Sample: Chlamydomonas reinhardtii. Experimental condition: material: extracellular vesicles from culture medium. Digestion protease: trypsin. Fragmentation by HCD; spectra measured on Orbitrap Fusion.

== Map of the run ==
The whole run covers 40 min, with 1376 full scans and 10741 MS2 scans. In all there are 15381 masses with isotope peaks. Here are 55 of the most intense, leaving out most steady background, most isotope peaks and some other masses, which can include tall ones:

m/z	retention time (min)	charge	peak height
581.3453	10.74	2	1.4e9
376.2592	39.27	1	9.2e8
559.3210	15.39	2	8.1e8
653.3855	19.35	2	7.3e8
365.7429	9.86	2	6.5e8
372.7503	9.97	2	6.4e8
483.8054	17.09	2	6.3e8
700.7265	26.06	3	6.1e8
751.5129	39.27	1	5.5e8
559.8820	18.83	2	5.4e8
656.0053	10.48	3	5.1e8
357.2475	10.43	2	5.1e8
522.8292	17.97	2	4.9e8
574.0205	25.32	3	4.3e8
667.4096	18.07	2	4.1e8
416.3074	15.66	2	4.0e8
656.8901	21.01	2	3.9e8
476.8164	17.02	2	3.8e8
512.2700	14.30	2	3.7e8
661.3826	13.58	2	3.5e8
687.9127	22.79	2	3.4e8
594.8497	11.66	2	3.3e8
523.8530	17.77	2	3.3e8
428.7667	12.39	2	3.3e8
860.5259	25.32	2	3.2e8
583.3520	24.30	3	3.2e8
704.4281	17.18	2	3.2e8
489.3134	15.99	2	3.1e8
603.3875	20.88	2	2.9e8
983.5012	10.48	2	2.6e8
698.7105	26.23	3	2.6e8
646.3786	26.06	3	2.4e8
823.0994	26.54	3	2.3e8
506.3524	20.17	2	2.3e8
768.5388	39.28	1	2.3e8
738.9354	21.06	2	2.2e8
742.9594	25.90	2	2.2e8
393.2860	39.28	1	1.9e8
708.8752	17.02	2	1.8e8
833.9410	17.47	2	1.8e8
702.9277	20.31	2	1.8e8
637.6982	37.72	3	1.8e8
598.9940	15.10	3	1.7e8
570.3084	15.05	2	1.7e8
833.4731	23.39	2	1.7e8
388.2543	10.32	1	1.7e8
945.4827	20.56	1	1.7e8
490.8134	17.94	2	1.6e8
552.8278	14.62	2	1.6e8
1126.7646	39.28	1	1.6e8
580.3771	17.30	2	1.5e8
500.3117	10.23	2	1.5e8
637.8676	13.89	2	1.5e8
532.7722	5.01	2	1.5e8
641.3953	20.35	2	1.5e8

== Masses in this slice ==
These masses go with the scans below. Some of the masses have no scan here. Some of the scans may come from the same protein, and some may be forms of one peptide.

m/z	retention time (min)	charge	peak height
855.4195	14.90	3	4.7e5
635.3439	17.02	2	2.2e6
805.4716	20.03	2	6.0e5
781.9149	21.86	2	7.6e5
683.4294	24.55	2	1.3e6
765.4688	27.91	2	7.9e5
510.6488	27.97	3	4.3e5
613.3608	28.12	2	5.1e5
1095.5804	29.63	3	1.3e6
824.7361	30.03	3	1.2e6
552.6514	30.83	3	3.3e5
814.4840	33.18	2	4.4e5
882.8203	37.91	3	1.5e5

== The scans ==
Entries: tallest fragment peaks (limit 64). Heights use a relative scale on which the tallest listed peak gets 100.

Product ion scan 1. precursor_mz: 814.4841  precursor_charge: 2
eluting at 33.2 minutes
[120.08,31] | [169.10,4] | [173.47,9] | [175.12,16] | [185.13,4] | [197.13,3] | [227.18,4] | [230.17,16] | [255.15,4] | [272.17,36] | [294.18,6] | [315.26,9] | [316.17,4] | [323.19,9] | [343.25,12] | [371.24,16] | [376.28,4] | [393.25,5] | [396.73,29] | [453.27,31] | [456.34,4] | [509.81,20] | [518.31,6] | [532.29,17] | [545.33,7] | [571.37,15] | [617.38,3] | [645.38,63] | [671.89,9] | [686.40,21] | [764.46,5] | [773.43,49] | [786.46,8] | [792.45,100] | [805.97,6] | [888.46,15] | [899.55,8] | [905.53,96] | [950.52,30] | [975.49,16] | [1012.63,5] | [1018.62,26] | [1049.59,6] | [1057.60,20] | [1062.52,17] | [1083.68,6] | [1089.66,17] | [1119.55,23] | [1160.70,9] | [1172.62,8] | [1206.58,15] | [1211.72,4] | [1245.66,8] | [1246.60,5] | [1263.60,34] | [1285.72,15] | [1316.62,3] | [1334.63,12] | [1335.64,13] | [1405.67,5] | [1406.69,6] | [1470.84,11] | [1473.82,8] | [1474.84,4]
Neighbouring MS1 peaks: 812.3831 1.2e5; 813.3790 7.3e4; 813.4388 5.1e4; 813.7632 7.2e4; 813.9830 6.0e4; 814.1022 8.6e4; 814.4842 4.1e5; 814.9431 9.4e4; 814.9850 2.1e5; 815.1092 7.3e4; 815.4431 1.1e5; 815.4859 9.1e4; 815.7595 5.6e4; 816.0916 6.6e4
Candidate peptides: {"[TMT6plex]-IIDSQLLAQIER": 0.90}
Source protein: Coatomer subunit gamma (CHLRE_06g310750v5, A0A2K3DRN1)
Interpreted peaks:
  175.12 y1
  230.17 tag ion
  315.26 a1
  343.25 b1
  456.34 b2
  571.37 b3
  786.46 b5
  805.97 parent-NH3++
  899.55 b6
  1012.63 b7
  1057.60 y9
  1083.68 b8
  1172.62 y10
  1211.72 b9
  1285.72 y11

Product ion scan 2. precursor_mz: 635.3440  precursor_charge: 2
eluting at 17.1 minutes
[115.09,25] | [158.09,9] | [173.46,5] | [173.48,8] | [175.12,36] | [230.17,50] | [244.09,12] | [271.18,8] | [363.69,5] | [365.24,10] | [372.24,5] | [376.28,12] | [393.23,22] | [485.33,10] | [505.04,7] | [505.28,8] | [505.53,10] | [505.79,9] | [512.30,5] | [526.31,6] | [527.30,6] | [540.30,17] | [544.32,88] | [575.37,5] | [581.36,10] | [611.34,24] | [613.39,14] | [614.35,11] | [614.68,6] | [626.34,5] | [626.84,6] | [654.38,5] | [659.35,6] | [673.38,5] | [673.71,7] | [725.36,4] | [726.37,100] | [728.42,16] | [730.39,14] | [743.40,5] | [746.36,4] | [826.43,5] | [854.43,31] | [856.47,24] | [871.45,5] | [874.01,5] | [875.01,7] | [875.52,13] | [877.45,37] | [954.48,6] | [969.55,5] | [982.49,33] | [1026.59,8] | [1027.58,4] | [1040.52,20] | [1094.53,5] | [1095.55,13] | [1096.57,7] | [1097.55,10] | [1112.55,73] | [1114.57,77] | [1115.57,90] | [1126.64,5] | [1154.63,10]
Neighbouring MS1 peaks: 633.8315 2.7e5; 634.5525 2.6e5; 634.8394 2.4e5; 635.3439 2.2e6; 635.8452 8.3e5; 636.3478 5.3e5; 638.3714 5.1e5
Candidate peptides: {"[TMT6plex]-YFADQQLR": 0.99}
Source protein: Tyrosine-protein kinase ephrin type A/B receptor-like domain-containing protein (CHLRE_16g650600v5, A8J9H7)
Interpreted peaks:
  158.09 y1-NH3
  175.12 y1
  230.17 tag ion
  244.09 internal DQ
  271.18 y2-NH3
  365.24 a1
  393.23 b1
  512.30 a2
  526.31 y4-H2O
  527.30 y4-NH3
  540.30 b2
  544.32 y4
  611.34 b3
  626.34 parent-H2O++
  626.84 parent-H2O++ isotope
  659.35 y5
  726.37 b4
  730.39 y6
  826.43 a5
  854.43 b5
  877.45 y7
  982.49 b6

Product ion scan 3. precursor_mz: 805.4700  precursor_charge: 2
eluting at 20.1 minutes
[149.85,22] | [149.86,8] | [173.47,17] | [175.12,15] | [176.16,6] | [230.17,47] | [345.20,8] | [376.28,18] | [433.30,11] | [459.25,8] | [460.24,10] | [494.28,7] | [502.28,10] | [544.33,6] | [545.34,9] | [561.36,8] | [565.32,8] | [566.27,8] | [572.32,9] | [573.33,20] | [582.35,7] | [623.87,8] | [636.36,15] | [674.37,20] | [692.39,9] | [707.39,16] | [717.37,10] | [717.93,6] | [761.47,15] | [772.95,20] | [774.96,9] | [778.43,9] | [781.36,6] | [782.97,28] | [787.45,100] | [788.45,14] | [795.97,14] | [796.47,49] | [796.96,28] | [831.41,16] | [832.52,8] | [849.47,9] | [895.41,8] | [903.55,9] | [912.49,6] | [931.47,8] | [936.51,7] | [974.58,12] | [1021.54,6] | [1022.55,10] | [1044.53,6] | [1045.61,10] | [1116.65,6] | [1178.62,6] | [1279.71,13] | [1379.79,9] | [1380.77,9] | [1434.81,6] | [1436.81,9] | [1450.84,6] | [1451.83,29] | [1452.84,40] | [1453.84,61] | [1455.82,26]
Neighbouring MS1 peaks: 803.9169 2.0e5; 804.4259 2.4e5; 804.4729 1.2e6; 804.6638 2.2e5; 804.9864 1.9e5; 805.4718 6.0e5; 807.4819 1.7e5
Candidate peptides: {"[TMT6plex]-TYAAAAASLQGK[TMT6plex]": 0.99}
Source protein: Tyrosine-protein kinase ephrin type A/B receptor-like domain-containing protein (CHLRE_16g650600v5, A8J9H7)
Interpreted peaks:
  230.17 tag ion
  376.28 y1
  433.30 y2
  494.28 b2
  544.33 y3-NH3
  561.36 y3
  565.32 b3
  636.36 b4
  707.39 b5
  761.47 y5
  778.43 b6
  796.47 parent-H2O++
  796.96 parent-NH3++
  832.52 y6
  849.47 b7
  903.55 y7
  936.51 b8
  974.58 y8
  1045.61 y9
  1116.65 y10
  1279.71 y11

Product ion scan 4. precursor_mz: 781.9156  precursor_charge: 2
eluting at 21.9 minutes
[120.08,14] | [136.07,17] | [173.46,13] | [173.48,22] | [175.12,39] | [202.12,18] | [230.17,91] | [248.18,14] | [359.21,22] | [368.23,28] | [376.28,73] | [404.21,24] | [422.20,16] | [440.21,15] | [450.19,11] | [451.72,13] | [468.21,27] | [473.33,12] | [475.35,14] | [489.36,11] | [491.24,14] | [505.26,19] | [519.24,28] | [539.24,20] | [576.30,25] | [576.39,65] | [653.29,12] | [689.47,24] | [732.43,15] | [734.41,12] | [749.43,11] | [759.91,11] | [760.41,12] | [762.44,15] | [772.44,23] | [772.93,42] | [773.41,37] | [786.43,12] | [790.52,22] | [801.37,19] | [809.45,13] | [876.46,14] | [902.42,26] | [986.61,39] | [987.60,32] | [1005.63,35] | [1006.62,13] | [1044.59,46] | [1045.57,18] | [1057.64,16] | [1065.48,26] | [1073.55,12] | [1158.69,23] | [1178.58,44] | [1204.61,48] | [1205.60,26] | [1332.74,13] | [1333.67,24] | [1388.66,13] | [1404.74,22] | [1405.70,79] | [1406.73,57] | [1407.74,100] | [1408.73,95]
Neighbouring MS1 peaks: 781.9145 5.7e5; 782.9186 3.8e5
Candidate peptides: {"[TMT6plex]-Q[Deamidated]C[Carbamidomethyl]PANTYLPLR": 0.99}
Source protein: Tyrosine-protein kinase ephrin type A/B receptor-like domain-containing protein (CHLRE_16g650600v5, A8J9H7)
Interpreted peaks:
  136.07 imm(Y)
  175.12 y1
  230.17 tag ion
  359.21 b1
  368.23 y3-NH3
  491.24 a2
  519.24 b2
  762.44 y6
  773.41 parent-NH3++
  801.37 b5
  902.42 b6
  1044.59 y9
  1065.48 b7
  1178.58 b8
  1204.61 y10

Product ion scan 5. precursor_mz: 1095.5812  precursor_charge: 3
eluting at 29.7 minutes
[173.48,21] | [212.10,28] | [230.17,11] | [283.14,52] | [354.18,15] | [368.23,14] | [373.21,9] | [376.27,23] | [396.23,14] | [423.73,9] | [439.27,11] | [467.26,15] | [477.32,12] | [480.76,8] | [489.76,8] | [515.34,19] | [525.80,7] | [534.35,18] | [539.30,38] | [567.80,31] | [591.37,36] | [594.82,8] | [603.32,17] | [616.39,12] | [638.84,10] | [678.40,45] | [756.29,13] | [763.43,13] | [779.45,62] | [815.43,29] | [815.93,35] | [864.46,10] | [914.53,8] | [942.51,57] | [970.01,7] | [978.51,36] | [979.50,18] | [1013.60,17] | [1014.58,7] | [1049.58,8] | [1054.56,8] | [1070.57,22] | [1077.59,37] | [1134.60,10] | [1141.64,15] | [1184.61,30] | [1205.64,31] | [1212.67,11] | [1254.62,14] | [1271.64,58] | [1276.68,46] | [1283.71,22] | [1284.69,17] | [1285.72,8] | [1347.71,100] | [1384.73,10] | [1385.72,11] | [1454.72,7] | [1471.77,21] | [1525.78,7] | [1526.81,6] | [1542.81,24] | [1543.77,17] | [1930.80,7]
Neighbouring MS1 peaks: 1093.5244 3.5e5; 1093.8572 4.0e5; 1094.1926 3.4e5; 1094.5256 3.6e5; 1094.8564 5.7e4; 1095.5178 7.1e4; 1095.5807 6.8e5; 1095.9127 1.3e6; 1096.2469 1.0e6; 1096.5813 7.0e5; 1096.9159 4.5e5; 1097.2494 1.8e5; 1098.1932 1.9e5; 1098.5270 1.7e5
Candidate peptides: {"[TMT6plex]-TALTM[Oxidation]TNVGAAAPNAIASLSNQYTSGGTK[TMT6plex]": 0.99}
Source protein: Tyrosine-protein kinase ephrin type A/B receptor-like domain-containing protein (CHLRE_16g650600v5, A8J9H7)
Interpreted peaks:
  212.10 internal PN
  230.17 tag ion
  283.14 internal APN
  354.18 internal AAPN
  376.27 y1
  396.23 internal PNAI
  467.26 internal PNAIA
  477.32 y2
  515.34 b3
  534.35 y3
  591.37 y4
  616.39 b4
  678.40 y5
  763.43 b5
  779.45 y6
  864.46 b6
  942.51 y7
  978.51 b7
  1070.57 y8
  1077.59 b8
  1134.60 b9
  1141.64 b10-CH4SO
  1184.61 y9
  1205.64 b10
  1254.62 y10-NH3
  1271.64 y10
  1276.68 b11
  1347.71 b12
  1384.73 y11
  1385.72 y26++
  1454.72 y12-NH3
  1471.77 y12
  1525.78 y13-NH3
  1542.81 y13

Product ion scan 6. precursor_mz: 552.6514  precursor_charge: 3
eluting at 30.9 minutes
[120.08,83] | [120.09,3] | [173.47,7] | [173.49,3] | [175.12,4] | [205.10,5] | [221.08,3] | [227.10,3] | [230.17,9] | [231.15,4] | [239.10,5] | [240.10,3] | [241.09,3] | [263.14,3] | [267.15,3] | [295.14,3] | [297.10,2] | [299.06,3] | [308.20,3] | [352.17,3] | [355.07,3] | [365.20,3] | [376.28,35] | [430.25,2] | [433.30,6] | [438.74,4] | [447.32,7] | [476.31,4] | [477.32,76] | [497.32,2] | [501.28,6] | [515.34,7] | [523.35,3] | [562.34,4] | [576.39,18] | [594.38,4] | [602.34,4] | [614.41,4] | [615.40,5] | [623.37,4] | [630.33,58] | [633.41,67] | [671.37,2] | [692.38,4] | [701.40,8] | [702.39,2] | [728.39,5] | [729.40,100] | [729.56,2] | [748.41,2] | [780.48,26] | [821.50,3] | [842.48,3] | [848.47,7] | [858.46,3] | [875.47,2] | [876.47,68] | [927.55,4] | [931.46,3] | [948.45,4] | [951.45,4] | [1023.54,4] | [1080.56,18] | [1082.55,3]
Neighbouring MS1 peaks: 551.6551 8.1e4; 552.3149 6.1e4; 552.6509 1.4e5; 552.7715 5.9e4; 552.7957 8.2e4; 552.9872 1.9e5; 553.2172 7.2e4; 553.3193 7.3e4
Candidate peptides: {"[TMT6plex]-EAAEVFFGVTK[TMT6plex]": 0.99}
Source protein: Coatomer subunit gamma (CHLRE_06g310750v5, A0A2K3DRN1)
Interpreted peaks:
  120.08 imm(F)
  205.10 internal FG
  230.17 tag ion
  267.15 internal FF-CO
  295.14 internal FF
  308.20 y4-H2O++
  352.17 internal FFG
  376.28 y1
  430.25 b2
  477.32 y2
  501.28 b3
  576.39 y3
  602.34 a4
  615.40 y4-H2O
  630.33 b4
  633.41 y4
  701.40 a5
  729.40 b5
  780.48 y5
  848.47 a6
  858.46 b6-H2O
  876.47 b6
  927.55 y6
  1023.54 b7
  1080.56 b8

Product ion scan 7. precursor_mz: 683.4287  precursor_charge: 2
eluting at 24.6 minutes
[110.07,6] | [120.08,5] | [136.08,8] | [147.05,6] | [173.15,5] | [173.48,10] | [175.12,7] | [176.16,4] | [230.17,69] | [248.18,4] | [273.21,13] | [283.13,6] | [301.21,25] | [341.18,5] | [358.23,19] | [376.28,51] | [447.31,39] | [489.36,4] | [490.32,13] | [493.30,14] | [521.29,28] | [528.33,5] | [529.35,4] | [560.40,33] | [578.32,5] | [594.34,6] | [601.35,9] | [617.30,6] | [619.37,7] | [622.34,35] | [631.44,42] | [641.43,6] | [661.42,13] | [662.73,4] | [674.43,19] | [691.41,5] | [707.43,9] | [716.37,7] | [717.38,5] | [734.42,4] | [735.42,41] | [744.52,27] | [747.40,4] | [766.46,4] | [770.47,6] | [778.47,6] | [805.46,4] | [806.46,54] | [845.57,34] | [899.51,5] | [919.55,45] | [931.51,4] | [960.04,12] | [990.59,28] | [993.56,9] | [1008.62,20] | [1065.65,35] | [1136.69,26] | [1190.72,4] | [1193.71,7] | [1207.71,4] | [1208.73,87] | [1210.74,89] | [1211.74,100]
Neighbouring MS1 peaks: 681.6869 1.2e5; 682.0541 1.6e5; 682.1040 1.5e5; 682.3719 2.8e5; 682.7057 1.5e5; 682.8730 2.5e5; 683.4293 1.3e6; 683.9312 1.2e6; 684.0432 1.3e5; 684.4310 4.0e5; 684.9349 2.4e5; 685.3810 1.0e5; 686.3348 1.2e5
Candidate peptides: {"[TMT6plex]-AGYTLALAK[TMT6plex]": 0.99}
Source protein: Tyrosine-protein kinase ephrin type A/B receptor-like domain-containing protein (CHLRE_16g650600v5, A8J9H7)
Interpreted peaks:
  136.08 imm(Y)
  230.17 tag ion
  273.21 a1
  301.21 b1
  358.23 b2
  376.28 y1
  447.31 y2
  493.30 a3
  521.29 b3
  560.40 y3
  594.34 a4
  622.34 b4
  631.44 y4
  674.43 parent-H2O++
  707.43 a5
  735.42 b5
  744.52 y5
  778.47 a6
  806.46 b6
  845.57 y6
  919.55 b7
  990.59 b8
  1065.65 y8

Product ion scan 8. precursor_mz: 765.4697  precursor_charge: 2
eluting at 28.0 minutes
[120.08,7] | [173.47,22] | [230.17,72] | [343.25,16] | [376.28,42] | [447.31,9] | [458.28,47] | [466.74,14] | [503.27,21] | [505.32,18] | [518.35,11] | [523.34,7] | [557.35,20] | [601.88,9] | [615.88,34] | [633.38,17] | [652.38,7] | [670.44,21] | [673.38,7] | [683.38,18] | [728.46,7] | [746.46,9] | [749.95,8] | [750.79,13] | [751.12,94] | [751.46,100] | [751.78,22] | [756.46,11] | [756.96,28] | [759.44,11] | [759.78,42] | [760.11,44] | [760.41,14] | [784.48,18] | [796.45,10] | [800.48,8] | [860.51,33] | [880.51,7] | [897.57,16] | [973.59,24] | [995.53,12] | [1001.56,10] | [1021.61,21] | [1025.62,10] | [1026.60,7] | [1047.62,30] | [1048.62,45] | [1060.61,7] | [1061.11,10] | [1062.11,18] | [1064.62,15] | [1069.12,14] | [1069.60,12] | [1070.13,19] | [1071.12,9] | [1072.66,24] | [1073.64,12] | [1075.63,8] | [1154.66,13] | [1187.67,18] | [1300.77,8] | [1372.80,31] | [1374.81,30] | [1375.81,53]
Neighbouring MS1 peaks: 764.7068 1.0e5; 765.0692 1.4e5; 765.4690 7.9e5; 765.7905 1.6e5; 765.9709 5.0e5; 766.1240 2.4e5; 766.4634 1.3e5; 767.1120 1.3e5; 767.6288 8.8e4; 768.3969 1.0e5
Candidate peptides: {"[TMT6plex]-LDVINLQEK[TMT6plex]": 0.99}
Source protein: 28 kDa inner dynein arm light chain, axonemal (IDA4, Q39604)
Interpreted peaks:
  230.17 tag ion
  343.25 b1
  376.28 y1
  458.28 b2
  505.32 y2
  557.35 b3
  633.38 y3
  670.44 b4
  728.46 y4-H2O
  746.46 y4
  756.46 parent-H2O++
  756.96 parent-NH3++
  784.48 b5
  860.51 y5
  897.57 b6
  973.59 y6
  1025.62 b7
  1072.66 y7
  1154.66 b8
  1187.67 y8

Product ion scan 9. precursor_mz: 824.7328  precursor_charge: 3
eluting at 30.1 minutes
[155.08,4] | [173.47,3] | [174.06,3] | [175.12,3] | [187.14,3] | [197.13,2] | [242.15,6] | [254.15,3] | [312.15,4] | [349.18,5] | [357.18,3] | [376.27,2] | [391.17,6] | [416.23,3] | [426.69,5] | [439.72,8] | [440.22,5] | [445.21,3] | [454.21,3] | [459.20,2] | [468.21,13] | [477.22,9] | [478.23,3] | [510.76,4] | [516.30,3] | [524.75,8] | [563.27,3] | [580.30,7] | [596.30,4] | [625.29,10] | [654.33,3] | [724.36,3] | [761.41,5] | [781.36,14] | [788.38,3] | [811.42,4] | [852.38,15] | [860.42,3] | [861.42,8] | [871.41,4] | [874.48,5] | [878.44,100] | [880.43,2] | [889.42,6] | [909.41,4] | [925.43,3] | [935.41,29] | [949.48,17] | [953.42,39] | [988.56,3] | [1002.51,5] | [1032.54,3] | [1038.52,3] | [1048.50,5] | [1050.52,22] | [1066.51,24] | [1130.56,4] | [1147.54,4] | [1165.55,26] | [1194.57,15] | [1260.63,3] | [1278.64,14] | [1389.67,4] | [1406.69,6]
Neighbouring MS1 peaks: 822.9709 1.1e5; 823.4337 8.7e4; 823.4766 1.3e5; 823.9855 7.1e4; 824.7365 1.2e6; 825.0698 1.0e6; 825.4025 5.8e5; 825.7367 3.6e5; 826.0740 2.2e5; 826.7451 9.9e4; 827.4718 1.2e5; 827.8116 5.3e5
Candidate peptides: {"[TMT6plex]-ADM[Oxidation]W[Dioxidation]ATIQLDTAPGVFESSR": 0.90}
Source protein: Tyrosine-protein kinase ephrin type A/B receptor-like domain-containing protein (CHLRE_16g650600v5, A8J9H7)
Interpreted peaks:
  155.08 internal PG
  175.12 y1
  242.15 internal IQ
  254.15 internal PGV
  349.18 y3
  357.18 internal QLD
  416.23 b2
  439.72 y8++
  478.23 y4
  563.27 b3
  625.29 y5
  724.36 y6
  788.38 b5-CH4SO
  852.38 b5
  860.42 y8-H2O
  878.44 y8
  889.42 b6-CH4SO
  925.43 a6
  935.41 b6-H2O
  949.48 y9
  953.42 b6
  1002.51 b7-CH4SO
  1038.52 a7
  1048.50 b7-H2O
  1050.52 y10
  1066.51 b7
  1130.56 b8-CH4SO
  1147.54 y11-H2O
  1165.55 y11
  1194.57 b8
  1260.63 y12-H2O
  1278.64 y12
  1389.67 y13-NH3
  1406.69 y13

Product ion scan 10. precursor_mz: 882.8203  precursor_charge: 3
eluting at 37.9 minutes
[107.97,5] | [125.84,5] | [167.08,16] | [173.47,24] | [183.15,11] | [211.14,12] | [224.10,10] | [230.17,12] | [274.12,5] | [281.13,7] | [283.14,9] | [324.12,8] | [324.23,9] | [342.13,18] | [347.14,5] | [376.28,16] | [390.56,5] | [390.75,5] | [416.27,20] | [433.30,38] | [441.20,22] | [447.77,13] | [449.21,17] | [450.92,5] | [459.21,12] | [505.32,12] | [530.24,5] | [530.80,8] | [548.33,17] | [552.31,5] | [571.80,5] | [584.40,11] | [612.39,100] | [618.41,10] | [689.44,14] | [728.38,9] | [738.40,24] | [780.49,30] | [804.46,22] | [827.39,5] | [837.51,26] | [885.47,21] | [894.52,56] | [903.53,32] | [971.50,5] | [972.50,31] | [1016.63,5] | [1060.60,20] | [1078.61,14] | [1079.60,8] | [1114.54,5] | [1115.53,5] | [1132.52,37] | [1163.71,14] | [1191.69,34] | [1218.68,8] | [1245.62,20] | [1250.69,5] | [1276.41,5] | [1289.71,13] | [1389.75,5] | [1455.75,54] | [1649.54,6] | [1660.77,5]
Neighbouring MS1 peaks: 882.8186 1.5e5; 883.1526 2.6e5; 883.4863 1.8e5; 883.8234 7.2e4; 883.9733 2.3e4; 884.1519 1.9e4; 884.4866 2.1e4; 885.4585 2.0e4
Candidate peptides: {"[TMT6plex]-SVPVPAGGPSLPILC[Carbamidomethyl]SFW[Trp->Kynurenin]DGK[TMT6plex]": 0.90}
Source protein: Tyrosine-protein kinase ephrin type A/B receptor-like domain-containing protein (CHLRE_16g650600v5, A8J9H7)
Interpreted peaks:
  183.15 internal LP-CO
  211.14 internal LP
  230.17 tag ion
  274.12 internal LC[Carbamidomethyl]
  283.14 internal PAGG
  324.23 internal LPI
  376.28 y1
  416.27 b2
  433.30 y2
  548.33 y3
  584.40 a4
  612.39 b4
  728.38 y10++
  738.40 y4
  780.49 b6
  837.51 b7
  885.47 y5
  894.52 b8
  972.50 y6
  1060.60 b10-H2O
  1078.61 b10
  1114.54 y7-H2O
  1132.52 y7
  1163.71 a11
  1191.69 b11
  1245.62 y8
  1455.75 y10

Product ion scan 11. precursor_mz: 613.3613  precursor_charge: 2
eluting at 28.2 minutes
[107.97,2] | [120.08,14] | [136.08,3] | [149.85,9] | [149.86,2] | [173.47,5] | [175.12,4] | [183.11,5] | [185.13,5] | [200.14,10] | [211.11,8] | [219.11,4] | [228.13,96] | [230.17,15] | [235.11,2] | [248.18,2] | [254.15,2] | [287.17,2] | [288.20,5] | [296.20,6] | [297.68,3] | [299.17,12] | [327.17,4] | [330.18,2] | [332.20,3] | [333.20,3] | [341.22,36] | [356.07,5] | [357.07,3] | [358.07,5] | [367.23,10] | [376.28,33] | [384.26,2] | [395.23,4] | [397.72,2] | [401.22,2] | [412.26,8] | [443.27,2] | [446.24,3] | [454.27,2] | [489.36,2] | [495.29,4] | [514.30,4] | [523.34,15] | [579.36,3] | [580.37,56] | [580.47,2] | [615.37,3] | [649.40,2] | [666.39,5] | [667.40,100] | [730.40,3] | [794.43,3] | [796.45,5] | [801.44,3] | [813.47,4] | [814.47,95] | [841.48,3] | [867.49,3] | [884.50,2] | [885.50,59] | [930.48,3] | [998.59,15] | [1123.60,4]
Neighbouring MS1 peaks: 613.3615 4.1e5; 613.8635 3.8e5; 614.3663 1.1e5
Candidate peptides: {"LNLAFSGFK[TMT6plex]": 0.99}
Source protein: Tyrosine-protein kinase ephrin type A/B receptor-like domain-containing protein (CHLRE_16g650600v5, A8J9H7)
Interpreted peaks:
  120.08 imm(F)
  185.13 internal LA
  200.14 a2
  211.11 b2-NH3
  219.11 internal AF
  228.13 b2
  230.17 tag ion
  235.11 internal FS
  299.17 internal NLA
  332.20 internal LAF
  341.22 b3
  376.28 y1
  384.26 a4
  395.23 b4-NH3
  412.26 b4
  446.24 internal NLAF
  523.34 y2
  580.37 y3
  667.40 y4
  796.45 y5-H2O
  814.47 y5
  867.49 y6-H2O
  885.50 y6
  998.59 y7

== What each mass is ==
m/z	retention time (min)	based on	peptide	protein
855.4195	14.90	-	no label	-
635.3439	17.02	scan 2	[TMT6plex]-YFADQQLR	Tyrosine-protein kinase ephrin type A/B receptor-like domain-containing protein (A8J9H7)
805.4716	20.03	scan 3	[TMT6plex]-TYAAAAASLQGK[TMT6plex]	Tyrosine-protein kinase ephrin type A/B receptor-like domain-containing protein (A8J9H7)
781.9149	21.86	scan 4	[TMT6plex]-Q[Deamidated]C[Carbamidomethyl]PANTYLPLR	Tyrosine-protein kinase ephrin type A/B receptor-like domain-containing protein (A8J9H7)
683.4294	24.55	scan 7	[TMT6plex]-AGYTLALAK[TMT6plex]	Tyrosine-protein kinase ephrin type A/B receptor-like domain-containing protein (A8J9H7)
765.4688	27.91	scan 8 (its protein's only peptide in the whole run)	[TMT6plex]-LDVINLQEK[TMT6plex]	IDA4 (rests on one peptide)
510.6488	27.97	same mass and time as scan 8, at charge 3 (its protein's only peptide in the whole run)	[TMT6plex]-LDVINLQEK[TMT6plex]	IDA4 (rests on one peptide)
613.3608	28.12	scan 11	LNLAFSGFK[TMT6plex]	Tyrosine-protein kinase ephrin type A/B receptor-like domain-containing protein (A8J9H7)
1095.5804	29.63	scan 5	[TMT6plex]-TALTM[Oxidation]TNVGAAAPNAIASLSNQYTSGGTK[TMT6plex]	Tyrosine-protein kinase ephrin type A/B receptor-like domain-containing protein (A8J9H7)
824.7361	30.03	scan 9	[TMT6plex]-ADM[Oxidation]W[Dioxidation]ATIQLDTAPGVFESSR	Tyrosine-protein kinase ephrin type A/B receptor-like domain-containing protein (A8J9H7)
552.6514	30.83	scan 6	[TMT6plex]-EAAEVFFGVTK[TMT6plex]	Coatomer subunit gamma (A0A2K3DRN1)
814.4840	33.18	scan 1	[TMT6plex]-IIDSQLLAQIER	Coatomer subunit gamma (A0A2K3DRN1)
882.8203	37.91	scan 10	[TMT6plex]-SVPVPAGGPSLPILC[Carbamidomethyl]SFW[Trp->Kynurenin]DGK[TMT6plex]	Tyrosine-protein kinase ephrin type A/B receptor-like domain-containing protein (A8J9H7)

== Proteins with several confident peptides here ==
- Scans 1 and 6: 2 peptides of Coatomer subunit gamma (CHLRE_06g310750v5, A0A2K3DRN1). These scans cover residues 77-87 and 143-154 of its 899 residues.
- Scans 2, 3, 4, 5, 7, 9, 10 and 11: 8 peptides of Tyrosine-protein kinase ephrin type A/B receptor-like domain-containing protein (CHLRE_16g650600v5, A8J9H7). These scans cover residues 168-176, 187-206, 383-391, 433-461, 580-591, 646-666, 1090-1097 and 1360-1370 of its 1987 residues.